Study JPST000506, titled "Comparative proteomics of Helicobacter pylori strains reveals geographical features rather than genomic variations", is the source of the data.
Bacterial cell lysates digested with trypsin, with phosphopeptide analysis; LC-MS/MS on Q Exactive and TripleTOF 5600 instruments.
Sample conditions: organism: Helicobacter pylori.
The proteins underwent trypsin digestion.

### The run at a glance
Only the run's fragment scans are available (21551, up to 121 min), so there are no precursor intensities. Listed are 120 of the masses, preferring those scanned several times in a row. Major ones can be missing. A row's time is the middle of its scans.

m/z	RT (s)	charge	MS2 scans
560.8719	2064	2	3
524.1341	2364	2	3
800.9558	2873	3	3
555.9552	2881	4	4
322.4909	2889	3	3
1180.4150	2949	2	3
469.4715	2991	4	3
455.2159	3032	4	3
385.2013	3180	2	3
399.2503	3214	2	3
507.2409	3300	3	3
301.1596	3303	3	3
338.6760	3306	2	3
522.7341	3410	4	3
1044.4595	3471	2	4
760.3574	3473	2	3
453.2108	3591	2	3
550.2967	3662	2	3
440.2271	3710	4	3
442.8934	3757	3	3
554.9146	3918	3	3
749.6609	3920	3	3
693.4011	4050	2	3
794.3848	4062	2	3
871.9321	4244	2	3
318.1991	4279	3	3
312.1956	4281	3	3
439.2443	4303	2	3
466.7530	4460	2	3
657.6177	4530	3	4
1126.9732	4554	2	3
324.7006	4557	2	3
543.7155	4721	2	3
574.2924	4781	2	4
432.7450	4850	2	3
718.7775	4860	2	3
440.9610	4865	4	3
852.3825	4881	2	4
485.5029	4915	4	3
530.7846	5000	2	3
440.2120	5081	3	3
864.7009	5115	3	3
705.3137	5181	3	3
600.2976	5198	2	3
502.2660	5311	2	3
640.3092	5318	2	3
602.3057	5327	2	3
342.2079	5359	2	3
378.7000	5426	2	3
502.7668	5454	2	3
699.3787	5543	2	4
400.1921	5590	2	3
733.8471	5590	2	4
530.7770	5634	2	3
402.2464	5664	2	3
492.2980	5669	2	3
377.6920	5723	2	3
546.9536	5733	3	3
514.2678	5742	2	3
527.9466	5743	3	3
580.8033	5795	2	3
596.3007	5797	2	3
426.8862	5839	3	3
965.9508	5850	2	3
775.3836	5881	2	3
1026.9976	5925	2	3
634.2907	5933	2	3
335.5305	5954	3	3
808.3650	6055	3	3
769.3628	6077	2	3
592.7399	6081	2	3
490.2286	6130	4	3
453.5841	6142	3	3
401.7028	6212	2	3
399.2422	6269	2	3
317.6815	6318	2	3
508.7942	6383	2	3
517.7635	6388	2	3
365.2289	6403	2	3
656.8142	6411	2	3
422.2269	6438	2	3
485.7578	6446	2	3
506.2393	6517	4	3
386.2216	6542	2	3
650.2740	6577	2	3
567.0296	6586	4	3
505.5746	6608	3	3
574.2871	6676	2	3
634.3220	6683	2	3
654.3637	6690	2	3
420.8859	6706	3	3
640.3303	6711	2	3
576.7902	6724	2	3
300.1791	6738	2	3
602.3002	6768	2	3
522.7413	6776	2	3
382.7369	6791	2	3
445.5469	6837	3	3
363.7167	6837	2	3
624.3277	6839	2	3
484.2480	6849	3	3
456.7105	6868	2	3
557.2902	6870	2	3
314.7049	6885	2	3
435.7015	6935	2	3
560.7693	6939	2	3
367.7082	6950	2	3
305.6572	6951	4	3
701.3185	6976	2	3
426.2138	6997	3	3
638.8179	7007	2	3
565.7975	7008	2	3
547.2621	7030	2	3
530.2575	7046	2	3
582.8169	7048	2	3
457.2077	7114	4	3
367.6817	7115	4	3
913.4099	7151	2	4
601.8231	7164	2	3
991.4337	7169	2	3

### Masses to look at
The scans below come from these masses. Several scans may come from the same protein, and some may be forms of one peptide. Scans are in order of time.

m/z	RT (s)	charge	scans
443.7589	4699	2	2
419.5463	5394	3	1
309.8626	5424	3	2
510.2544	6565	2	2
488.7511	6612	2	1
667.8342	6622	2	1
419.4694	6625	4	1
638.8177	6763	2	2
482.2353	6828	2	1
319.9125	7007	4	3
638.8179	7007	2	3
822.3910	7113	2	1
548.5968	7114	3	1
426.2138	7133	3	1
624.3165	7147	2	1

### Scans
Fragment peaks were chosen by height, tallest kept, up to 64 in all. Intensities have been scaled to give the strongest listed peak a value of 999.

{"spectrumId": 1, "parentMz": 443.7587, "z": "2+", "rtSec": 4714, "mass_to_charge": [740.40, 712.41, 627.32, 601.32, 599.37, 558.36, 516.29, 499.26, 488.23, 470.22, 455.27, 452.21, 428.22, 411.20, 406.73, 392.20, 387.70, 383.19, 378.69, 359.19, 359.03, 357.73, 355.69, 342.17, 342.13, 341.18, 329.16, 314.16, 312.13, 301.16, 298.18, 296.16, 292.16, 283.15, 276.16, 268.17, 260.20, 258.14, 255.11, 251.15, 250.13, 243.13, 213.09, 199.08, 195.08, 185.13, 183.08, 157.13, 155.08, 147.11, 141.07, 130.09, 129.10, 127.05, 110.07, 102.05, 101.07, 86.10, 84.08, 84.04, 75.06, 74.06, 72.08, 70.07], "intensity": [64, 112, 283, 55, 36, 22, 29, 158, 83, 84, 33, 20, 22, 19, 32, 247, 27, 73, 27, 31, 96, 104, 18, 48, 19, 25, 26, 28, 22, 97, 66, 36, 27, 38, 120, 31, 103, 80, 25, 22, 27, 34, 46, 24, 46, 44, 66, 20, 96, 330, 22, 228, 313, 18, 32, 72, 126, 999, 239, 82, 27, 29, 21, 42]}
Peak annotations: 147.11: y1 +K | 260.20: y2 +I | 558.36: y5 +VAQ | 357.73: y6^2 +R | 329.16: b2 +[Carbamidomethyl]-DR | 428.22: b3 +V | 499.26: b4 +A | 250.13: b4^2 | 627.32: b5 +Q | 314.16: b5^2 | 740.40: b6 +I | 129.10: y1-H2O | 130.09: y1-NH3 | 312.13: b2-NH3 | 411.20: b3-NH3 | 301.16: a2 | 712.41: a6 | 455.27: int(RVAQ) | 72.08: immonium V | 84.04: immonium Q-NH3 | 84.08: immonium K-NH3 | 86.10: immonium L/I | 101.07: immonium Q
Peptide call: [Carbamidomethyl]-DRVAQIK 0.50 / D[Carbamidomethyl]RVAQIK 0.35
The doubt is over which residue is modified.

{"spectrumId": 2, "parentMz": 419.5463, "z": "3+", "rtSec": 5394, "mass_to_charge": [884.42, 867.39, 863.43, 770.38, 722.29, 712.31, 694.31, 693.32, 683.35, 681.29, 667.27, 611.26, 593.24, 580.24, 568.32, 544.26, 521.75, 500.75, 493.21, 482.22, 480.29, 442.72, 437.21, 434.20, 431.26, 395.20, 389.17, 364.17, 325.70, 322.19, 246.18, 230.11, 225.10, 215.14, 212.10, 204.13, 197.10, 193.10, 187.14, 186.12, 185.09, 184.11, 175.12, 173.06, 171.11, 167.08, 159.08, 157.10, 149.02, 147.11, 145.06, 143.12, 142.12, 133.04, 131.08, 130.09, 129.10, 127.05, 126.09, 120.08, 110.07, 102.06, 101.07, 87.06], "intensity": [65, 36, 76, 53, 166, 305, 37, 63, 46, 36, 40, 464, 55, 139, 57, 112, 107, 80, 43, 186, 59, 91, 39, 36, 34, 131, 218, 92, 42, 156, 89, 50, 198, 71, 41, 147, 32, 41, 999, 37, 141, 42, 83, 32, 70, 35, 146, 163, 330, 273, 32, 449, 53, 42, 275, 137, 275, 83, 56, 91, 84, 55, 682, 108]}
Peak annotations: 147.11: y1 +K | 204.13: y2 +G | 431.26: y4 +NI | 568.32: y5 +H | 683.35: y6 +D | 770.38: y7 +S | 884.42: y8 +N | 442.72: y8^2 | 521.75: y10^2 +SA | 215.14: b2 +TI | 129.10: y1-H2O | 130.09: y1-NH3 | 186.12: y2-H2O | 867.39: y8-NH3 | 434.20: y8-NH3^2 | 187.14: a2 | 87.06: immonium N | 110.07: immonium H
Peptide call: TISANSDHNIGK 0.99

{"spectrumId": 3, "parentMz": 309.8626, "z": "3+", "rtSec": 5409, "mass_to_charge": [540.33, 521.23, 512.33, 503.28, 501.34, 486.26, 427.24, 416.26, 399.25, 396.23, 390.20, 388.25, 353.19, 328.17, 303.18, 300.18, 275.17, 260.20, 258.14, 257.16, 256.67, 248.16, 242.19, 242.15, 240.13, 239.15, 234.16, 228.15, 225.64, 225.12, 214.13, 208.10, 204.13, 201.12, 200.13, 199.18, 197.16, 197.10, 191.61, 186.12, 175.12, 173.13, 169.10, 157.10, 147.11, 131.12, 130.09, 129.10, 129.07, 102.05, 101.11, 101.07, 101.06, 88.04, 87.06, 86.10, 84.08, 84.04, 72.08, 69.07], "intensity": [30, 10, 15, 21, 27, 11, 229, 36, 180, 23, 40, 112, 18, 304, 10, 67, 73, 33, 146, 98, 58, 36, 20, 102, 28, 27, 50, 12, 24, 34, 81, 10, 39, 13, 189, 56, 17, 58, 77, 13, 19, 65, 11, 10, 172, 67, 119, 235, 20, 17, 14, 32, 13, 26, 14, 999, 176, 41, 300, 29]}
Peak annotations: 147.11: y1 +K | 275.17: y2 +Q | 388.25: y3 +I | 501.34: y4 +L | 214.13: b2 +GR | 328.17: b3 +N | 427.24: b4 +V | 540.33: b5 +L | 129.10: y1-H2O | 130.09: y1-NH3 | 257.16: y2-H2O | 258.14: y2-NH3 | 197.10: b2-NH3 | 300.18: a3 | 399.25: a4 | 512.33: a5 | 242.15: int(IQ) | 72.08: immonium V | 84.04: immonium Q-NH3 | 84.08: immonium K-NH3 | 86.10: immonium L/I | 87.06: immonium N | 101.07: immonium Q | 101.11: immonium K
Peptide call: GRNVLIQK 0.99

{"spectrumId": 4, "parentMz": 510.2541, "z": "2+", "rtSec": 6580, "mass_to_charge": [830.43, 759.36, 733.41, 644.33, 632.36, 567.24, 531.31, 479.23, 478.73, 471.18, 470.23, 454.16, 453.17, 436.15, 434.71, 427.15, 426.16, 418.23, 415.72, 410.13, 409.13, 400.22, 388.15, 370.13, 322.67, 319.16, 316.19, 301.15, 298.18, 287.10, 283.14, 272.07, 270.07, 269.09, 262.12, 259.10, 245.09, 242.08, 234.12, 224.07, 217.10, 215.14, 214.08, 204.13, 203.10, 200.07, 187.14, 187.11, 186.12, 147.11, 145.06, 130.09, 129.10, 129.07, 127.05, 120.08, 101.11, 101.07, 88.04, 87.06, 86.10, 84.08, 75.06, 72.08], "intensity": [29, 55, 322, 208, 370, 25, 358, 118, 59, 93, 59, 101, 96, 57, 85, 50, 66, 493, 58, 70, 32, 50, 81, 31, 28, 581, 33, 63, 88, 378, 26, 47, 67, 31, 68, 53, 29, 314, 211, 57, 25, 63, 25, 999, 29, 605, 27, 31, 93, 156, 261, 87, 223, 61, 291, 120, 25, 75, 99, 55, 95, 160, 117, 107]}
Peak annotations: 147.11: y1 +K | 204.13: y2 +G | 319.16: y3 +D | 418.23: y4 +V | 531.31: y5 +I | 632.36: y6 +T | 733.41: y7 +T | 287.10: b2 +[Carbamidomethyl]-DN | 388.15: b3 +T | 129.10: y1-H2O | 130.09: y1-NH3 | 186.12: y2-H2O | 187.11: y2-NH3 | 301.15: y3-H2O | 400.22: y4-H2O | 830.43: y8-NH3 | 415.72: y8-NH3^2 | 269.09: b2-H2O | 270.07: b2-NH3 | 370.13: b3-H2O | 471.18: b4-H2O | 145.06: a1 | 259.10: a2 | 187.14: int(TI-CO) | 203.10: int(TT) | 215.14: int(TI) | 298.18: int(TTI-H2O) | 316.19: int(TTI) | 72.08: immonium V | 84.08: immonium K-NH3 | 86.10: immonium L/I | 87.06: immonium N | 88.04: immonium D | 101.11: immonium K
Peptide call: [Carbamidomethyl]-DNTTIVDGK 0.65 / D[Carbamidomethyl]NTTIVDGK 0.05
The doubt is over which residue is modified.

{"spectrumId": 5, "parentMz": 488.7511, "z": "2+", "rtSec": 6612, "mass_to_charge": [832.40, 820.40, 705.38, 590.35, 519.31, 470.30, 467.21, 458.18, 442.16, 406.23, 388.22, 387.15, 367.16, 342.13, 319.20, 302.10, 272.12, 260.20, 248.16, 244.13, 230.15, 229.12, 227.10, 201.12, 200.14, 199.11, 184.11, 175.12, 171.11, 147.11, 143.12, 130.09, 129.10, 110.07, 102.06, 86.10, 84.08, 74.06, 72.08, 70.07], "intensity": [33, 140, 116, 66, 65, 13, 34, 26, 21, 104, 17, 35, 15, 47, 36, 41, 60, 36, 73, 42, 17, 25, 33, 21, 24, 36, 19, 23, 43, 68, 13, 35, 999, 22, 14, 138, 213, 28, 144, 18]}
Peak annotations: 147.11: y1 +K | 248.16: y2 +T | 319.20: y3 +A | 406.23: y4 +S | 519.31: y5 +L | 590.35: y6 +A | 705.38: y7 +D | 820.40: y8 +D | 272.12: b2 +[Carbamidomethyl]-VD | 387.15: b3 +D | 458.18: b4 +A | 130.09: y1-NH3 | 230.15: y2-H2O | 388.22: y4-H2O | 129.10: a1 | 244.13: a2 | 201.12: int(LS) | 302.10: int(DDA) | 72.08: immonium V | 74.06: immonium T | 84.08: immonium K-NH3 | 86.10: immonium L/I
Peptide call: [Carbamidomethyl]-VDDALSATK 0.90

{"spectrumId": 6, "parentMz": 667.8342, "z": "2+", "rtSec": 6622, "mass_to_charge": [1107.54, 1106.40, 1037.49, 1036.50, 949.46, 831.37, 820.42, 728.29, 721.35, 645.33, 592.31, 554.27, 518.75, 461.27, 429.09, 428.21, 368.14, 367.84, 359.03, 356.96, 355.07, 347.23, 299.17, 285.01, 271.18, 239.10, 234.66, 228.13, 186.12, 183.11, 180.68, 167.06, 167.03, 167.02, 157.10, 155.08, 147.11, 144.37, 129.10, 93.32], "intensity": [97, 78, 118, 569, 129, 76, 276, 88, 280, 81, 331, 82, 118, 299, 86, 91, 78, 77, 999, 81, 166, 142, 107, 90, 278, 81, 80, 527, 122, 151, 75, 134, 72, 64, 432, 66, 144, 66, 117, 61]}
Peak annotations: 147.11: y1 +K | 461.27: y3 +KE[Carbamidomethyl] | 592.31: y4 +M | 721.35: y5 +E | 820.42: y6 +V | 949.46: y7 +E | 1036.50: y8 +S | 518.75: y8^2 | 1107.54: y9 +A | 554.27: y9^2 | 157.10: b2 +VG | 228.13: b3 +A | 299.17: b4 +A | 129.10: a2 | 271.18: a4
Peptide call: VGAASEVEMKE[Carbamidomethyl]K 0.40 / VGAASEVEMK[Carbamidomethyl]EK 0.35
The doubt is over which residue is modified.

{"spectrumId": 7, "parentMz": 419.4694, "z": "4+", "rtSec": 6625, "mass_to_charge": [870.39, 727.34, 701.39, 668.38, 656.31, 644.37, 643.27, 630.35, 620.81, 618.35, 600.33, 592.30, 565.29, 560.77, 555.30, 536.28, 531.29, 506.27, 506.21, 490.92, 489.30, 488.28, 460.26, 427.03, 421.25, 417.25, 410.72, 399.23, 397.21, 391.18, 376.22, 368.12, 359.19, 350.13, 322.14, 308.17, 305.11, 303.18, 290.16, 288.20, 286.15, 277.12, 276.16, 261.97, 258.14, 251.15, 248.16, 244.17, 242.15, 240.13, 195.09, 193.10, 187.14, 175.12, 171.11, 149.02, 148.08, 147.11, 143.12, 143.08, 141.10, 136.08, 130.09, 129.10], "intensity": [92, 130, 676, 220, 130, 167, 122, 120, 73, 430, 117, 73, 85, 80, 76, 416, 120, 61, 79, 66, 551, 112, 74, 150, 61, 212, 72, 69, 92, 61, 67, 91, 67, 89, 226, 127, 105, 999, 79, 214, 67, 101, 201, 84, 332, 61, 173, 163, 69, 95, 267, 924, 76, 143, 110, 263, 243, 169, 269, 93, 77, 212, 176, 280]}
Peak annotations: 147.11: y1 +K | 276.16: y2 +E | 391.18: y3 +D | 506.21: y4 +D | 643.27: y5 +H | 322.14: y5^2 | 870.39: y7 +NL | 560.77: y9^2 +HL | 143.08: b2 +AA | 460.26: b8^2 | 129.10: y1-H2O | 130.09: y1-NH3 | 258.14: y2-H2O
Peptide call: AAQK[Carbamidomethyl]VHLNLHDDEK 0.15 / AAQKVH[Carbamidomethyl]LNLHDDEK 0.10 / [Carbamidomethyl]-AAQKVHLNLHDDEK 0.10
The doubt is over which residue is modified.

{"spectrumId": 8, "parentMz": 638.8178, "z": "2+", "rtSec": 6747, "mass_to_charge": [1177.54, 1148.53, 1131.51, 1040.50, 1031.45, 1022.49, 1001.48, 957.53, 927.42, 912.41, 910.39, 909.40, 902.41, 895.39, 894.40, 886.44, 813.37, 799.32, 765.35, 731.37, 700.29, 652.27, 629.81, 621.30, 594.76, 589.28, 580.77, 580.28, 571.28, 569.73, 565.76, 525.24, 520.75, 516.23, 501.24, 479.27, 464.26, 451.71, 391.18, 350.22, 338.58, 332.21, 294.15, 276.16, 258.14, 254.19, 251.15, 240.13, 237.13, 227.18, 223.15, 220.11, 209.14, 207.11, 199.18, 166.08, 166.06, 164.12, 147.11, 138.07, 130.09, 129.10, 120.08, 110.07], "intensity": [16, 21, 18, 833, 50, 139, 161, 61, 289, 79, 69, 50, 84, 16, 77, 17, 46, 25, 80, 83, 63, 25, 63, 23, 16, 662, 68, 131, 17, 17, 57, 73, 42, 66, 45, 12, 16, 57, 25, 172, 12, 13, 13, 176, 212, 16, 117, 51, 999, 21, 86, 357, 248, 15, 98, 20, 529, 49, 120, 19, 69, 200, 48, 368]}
Peak annotations: 147.11: y1 +K | 276.16: y2 +E | 391.18: y3 +D | 700.29: y5 +H[Carbamidomethyl]D | 813.37: y6 +L | 927.42: y7 +N | 1040.50: y8 +L | 520.75: y8^2 | 589.28: y9^2 +H | 237.13: b2 +VH | 350.22: b3 +L | 464.26: b4 +N | 886.44: b7 +LH[Carbamidomethyl]D | 1001.48: b8 +D | 501.24: b8^2 | 565.76: b9^2 +E | 129.10: y1-H2O | 130.09: y1-NH3 | 258.14: y2-H2O | 909.40: y7-H2O | 910.39: y7-NH3 | 1022.49: y8-H2O | 580.28: y9-H2O^2 | 580.77: y9-NH3^2 | 332.21: b3-H2O | 209.14: a2 | 629.81: precursor-H2O^2 | 223.15: int(HL-CO) | 251.15: int(HL) | 110.07: immonium H
Peptide call: VHLNLH[Carbamidomethyl]DDEK 0.55 / VHLNLHD[Carbamidomethyl]DEK 0.20
The doubt is over which residue is modified.

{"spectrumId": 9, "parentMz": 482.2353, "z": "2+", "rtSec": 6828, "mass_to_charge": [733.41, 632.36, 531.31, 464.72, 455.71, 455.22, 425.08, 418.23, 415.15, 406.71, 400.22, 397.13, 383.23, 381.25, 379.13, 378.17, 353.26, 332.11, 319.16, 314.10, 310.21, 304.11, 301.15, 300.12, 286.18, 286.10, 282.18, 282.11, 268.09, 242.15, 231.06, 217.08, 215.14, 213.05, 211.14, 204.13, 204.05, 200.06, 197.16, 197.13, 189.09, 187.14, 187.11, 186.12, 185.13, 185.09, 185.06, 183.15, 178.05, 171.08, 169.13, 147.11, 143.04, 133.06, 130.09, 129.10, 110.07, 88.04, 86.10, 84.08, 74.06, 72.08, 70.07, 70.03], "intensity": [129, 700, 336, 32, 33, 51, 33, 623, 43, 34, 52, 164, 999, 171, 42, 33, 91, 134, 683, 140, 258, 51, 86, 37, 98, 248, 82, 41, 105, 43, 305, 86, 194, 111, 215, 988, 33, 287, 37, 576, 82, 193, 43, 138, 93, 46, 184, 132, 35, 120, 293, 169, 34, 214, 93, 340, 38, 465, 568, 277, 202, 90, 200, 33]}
Peak annotations: 147.11: y1 +K | 204.13: y2 +G | 319.16: y3 +D | 418.23: y4 +V | 531.31: y5 +I | 632.36: y6 +T | 733.41: y7 +T | 231.06: b2 +DN[Deamidated] | 332.11: b3 +T | 129.10: y1-H2O | 130.09: y1-NH3 | 186.12: y2-H2O | 187.11: y2-NH3 | 301.15: y3-H2O | 400.22: y4-H2O | 213.05: b2-H2O | 314.10: b3-H2O | 415.15: b4-H2O | 88.04: a1 | 304.11: a3 | 187.14: int(TI-CO) | 189.09: int(N[Deamidated]T-CO) | 197.13: int(TI-H2O) | 215.14: int(TI) | 217.08: int(N[Deamidated]T) | 72.08: immonium V | 74.06: immonium T | 84.08: immonium K-NH3 | 86.10: immonium L/I
Peptide call: DN[Deamidated]TTIVDGK 0.98

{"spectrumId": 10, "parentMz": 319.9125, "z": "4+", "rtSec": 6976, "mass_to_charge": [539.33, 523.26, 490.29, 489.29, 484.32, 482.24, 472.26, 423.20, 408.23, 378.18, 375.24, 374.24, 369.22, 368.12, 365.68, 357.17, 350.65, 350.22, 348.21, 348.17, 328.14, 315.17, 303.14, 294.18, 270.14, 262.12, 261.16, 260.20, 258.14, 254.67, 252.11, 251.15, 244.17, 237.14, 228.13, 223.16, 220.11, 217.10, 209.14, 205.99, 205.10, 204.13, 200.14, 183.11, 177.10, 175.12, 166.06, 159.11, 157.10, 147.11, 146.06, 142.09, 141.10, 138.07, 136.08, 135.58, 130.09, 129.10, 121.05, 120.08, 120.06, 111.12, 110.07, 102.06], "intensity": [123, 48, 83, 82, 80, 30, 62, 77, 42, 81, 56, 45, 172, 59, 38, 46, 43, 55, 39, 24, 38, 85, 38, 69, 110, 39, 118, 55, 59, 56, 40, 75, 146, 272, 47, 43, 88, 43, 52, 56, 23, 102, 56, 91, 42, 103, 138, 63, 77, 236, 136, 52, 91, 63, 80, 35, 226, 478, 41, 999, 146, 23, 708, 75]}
Peak annotations: 147.11: y1 +K | 350.65: y5^2 | 237.14: b2 +VH | 350.22: b3 +L | 129.10: y1-H2O | 130.09: y1-NH3 | 258.14: y2-H2O | 209.14: a2 | 423.20: int(LH[Carbamidomethyl]D) | 102.06: immonium E | 110.07: immonium H
Peptide call: VHLNLH[Carbamidomethyl]DDEK 0.20 / VHLNLHDDE[Carbamidomethyl]K 0.05 / VHLNLHD[Carbamidomethyl]DEK 0.05 / VHLNLHDD[Carbamidomethyl]EK 0.05
The doubt is over which residue is modified.

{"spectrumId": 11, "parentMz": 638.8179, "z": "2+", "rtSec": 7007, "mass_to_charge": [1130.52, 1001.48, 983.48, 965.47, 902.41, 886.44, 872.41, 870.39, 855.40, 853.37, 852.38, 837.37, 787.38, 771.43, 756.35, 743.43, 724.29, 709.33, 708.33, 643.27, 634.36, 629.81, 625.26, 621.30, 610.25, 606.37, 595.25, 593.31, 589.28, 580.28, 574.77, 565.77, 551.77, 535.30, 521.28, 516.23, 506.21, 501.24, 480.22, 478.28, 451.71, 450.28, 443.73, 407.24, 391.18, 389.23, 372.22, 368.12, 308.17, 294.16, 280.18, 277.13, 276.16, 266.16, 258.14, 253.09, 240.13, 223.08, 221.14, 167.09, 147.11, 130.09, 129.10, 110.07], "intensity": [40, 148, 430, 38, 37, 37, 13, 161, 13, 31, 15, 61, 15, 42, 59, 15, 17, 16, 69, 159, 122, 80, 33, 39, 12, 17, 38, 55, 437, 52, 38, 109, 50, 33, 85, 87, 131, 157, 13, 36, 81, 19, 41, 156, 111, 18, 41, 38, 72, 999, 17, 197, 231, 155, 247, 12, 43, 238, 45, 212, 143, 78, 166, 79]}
Peak annotations: 147.11: y1 +K | 276.16: y2 +E | 391.18: y3 +D | 506.21: y4 +D | 643.27: y5 +H | 756.35: y6 +L | 870.39: y7 +N | 983.48: y8 +L | 589.28: y9^2 +H[Carbamidomethyl] | 294.16: b2 +VH[Carbamidomethyl] | 407.24: b3 +L | 521.28: b4 +N | 634.36: b5 +L | 771.43: b6 +H | 886.44: b7 +D | 443.73: b7^2 | 1001.48: b8 +D | 501.24: b8^2 | 1130.52: b9 +E | 565.77: b9^2 | 129.10: y1-H2O | 130.09: y1-NH3 | 258.14: y2-H2O | 625.26: y5-H2O | 852.38: y7-H2O | 853.37: y7-NH3 | 965.47: y8-H2O | 580.28: y9-H2O^2 | 389.23: b3-H2O | 266.16: a2 | 606.37: a5 | 743.43: a6 | 629.81: precursor-H2O^2 | 253.09: int(HD) | 280.18: int(H[Carbamidomethyl]L-CO) | 308.17: int(H[Carbamidomethyl]L) | 368.12: int(HDD) | 478.28: int(LNLH) | 535.30: int(H[Carbamidomethyl]LNL) | 110.07: immonium H
Peptide call: VH[Carbamidomethyl]LNLHDDEK 0.70

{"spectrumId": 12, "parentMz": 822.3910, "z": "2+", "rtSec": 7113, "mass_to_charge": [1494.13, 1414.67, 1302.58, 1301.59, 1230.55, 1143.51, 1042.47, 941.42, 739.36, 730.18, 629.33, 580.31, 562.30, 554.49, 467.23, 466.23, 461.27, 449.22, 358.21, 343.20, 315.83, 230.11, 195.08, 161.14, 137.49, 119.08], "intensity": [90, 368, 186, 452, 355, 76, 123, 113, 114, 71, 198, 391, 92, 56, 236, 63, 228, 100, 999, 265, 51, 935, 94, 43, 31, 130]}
Peak annotations: 461.27: y3 +K[Carbamidomethyl]EK | 739.36: y5 +YD | 941.42: y7 +SD | 1042.47: y8 +T | 1143.51: y9 +T | 1230.55: y10 +S | 1301.59: y11 +A | 1414.67: y12 +I | 230.11: b2 +TQ | 343.20: b3 +I
Peptide call: TQIASTTSDYDK[Carbamidomethyl]EK 0.40 / TQIASTTSDYDKE[Carbamidomethyl]K 0.35
The doubt is over which residue is modified.

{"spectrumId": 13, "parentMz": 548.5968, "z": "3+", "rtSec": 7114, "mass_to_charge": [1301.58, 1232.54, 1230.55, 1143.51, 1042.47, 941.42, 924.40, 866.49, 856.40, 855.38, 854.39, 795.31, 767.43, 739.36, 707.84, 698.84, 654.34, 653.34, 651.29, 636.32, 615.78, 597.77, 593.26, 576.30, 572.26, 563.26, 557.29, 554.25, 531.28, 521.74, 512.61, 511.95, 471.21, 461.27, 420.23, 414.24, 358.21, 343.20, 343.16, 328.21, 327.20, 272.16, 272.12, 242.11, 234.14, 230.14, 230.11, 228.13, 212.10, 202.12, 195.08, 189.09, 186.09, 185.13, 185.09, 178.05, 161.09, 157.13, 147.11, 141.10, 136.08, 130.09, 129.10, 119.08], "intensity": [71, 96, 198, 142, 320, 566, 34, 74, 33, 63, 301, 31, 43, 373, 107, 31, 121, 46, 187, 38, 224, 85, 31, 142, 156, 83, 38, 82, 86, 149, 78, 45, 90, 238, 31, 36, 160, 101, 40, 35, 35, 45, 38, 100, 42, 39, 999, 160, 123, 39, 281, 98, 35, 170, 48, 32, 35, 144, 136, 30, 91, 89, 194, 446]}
Peak annotations: 147.11: y1 +K | 461.27: y3 +K[Carbamidomethyl]E | 576.30: y4 +D | 739.36: y5 +Y | 854.39: y6 +D | 941.42: y7 +S | 471.21: y7^2 | 1042.47: y8 +T | 521.74: y8^2 | 1143.51: y9 +T | 572.26: y9^2 | 1230.55: y10 +S | 615.78: y10^2 | 1301.58: y11 +A | 651.29: y11^2 | 707.84: y12^2 +I | 230.11: b2 +TQ | 343.20: b3 +I | 414.24: b4 +A | 129.10: y1-H2O | 130.09: y1-NH3 | 924.40: y7-NH3 | 563.26: y9-H2O^2 | 698.84: y12-H2O^2 | 212.10: b2-H2O | 202.12: a2 | 157.13: int(IA-CO) | 161.09: int(ST-CO) | 185.13: int(IA) | 189.09: int(ST) | 272.16: int(IAS) | 593.26: int(YDK[Carbamidomethyl]E) | 136.08: immonium Y
Peptide call: TQIASTTSDYDK[Carbamidomethyl]EK 0.45 / TQIASTTSDYDKE[Carbamidomethyl]K 0.30
The doubt is over which residue is modified.

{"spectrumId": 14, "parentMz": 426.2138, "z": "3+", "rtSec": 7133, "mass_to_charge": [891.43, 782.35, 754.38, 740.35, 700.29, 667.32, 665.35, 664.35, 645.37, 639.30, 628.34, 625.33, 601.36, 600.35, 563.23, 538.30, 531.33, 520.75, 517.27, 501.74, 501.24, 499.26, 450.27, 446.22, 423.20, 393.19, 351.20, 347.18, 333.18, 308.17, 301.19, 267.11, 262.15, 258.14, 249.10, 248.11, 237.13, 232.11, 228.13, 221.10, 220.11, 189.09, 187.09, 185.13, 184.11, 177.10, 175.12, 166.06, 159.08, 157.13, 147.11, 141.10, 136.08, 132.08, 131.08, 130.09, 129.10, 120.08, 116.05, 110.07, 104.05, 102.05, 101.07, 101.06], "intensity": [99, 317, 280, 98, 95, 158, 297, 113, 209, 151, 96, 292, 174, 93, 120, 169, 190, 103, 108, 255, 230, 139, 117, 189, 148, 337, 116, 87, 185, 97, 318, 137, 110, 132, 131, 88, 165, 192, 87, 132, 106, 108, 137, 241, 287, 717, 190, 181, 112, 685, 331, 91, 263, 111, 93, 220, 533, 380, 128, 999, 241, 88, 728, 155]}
Peak annotations: 147.11: y1 +K | 563.23: y4 +D[Carbamidomethyl]DE | 700.29: y5 +H | 520.75: y8^2 +LNL | 393.19: y9^3 +H | 237.13: b2 +VH | 501.24: b8^2 | 129.10: y1-H2O | 130.09: y1-NH3 | 258.14: y2-H2O | 187.09: y3-H2O^2 | 102.05: immonium E | 110.07: immonium H
Peptide call: VHLNLHD[Carbamidomethyl]DEK 0.30 / VHLNLHDD[Carbamidomethyl]EK 0.30 / VHLNLHDDE[Carbamidomethyl]K 0.10
The doubt is over which residue is modified.

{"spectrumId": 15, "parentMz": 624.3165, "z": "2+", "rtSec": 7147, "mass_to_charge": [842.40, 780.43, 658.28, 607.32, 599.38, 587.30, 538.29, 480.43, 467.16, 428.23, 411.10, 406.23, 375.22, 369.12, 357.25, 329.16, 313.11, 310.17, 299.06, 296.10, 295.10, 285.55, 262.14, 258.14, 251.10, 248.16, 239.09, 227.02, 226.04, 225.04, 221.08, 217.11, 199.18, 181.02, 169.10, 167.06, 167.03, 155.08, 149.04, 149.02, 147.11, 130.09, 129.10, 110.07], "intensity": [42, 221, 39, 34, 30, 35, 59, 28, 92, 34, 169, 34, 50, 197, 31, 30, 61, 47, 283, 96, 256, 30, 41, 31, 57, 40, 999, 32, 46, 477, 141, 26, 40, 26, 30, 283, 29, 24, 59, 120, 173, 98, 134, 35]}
Peak annotations: 147.11: y1 +K | 248.16: y2 +T | 406.23: y4 +SA | 538.29: y10^2 | 329.16: b2 +[Carbamidomethyl]-DR | 428.23: b3 +V | 658.28: b5 +DD | 842.40: b7 +AL | 129.10: y1-H2O | 130.09: y1-NH3
Peptide call: [Carbamidomethyl]-DRVDDALSATK 0.25 / D[Carbamidomethyl]RVDDALSATK 0.15
The doubt is over which residue is modified.

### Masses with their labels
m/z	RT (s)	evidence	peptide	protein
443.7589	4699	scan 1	[Carbamidomethyl]-DRVAQIK (site uncertain)	groEL
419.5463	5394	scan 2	TISANSDHNIGK	groEL
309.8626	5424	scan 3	GRNVLIQK	groEL
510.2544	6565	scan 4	[Carbamidomethyl]-DNTTIVDGK (uncertain)	groEL, if the peptide is right
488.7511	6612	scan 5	[Carbamidomethyl]-VDDALSATK	groEL
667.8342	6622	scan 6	VGAASEVEMKE[Carbamidomethyl]K (only a guess)	groEL, if the peptide is right
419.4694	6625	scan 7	AAQK[Carbamidomethyl]VHLNLHDDEK (only a guess)	groEL, if the peptide is right
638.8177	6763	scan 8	VHLNLH[Carbamidomethyl]DDEK (uncertain)	groEL, if the peptide is right
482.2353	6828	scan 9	DN[Deamidated]TTIVDGK	groEL
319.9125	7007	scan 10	VHLNLH[Carbamidomethyl]DDEK (only a guess)	groEL, if the peptide is right
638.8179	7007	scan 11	VH[Carbamidomethyl]LNLHDDEK (uncertain)	groEL, if the peptide is right
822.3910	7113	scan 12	TQIASTTSDYDK[Carbamidomethyl]EK (only a guess)	groEL, if the peptide is right
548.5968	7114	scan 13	TQIASTTSDYDK[Carbamidomethyl]EK (only a guess)	groEL, if the peptide is right
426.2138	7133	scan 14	VHLNLHD[Carbamidomethyl]DEK (only a guess)	groEL, if the peptide is right
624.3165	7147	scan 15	[Carbamidomethyl]-DRVDDALSATK (only a guess)	groEL, if the peptide is right

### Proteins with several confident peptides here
- Scans 1, 2, 3, 5 and 9: 5 peptides of Chaperonin GroEL (groEL, P42383). These scans cover residues 34-41, 148-159, 327-335, 343-349 and 395-403 of its 546 residues. Scans 4, 6, 7, 8, 10, 11, 12, 13, 14 and 15 may belong here too.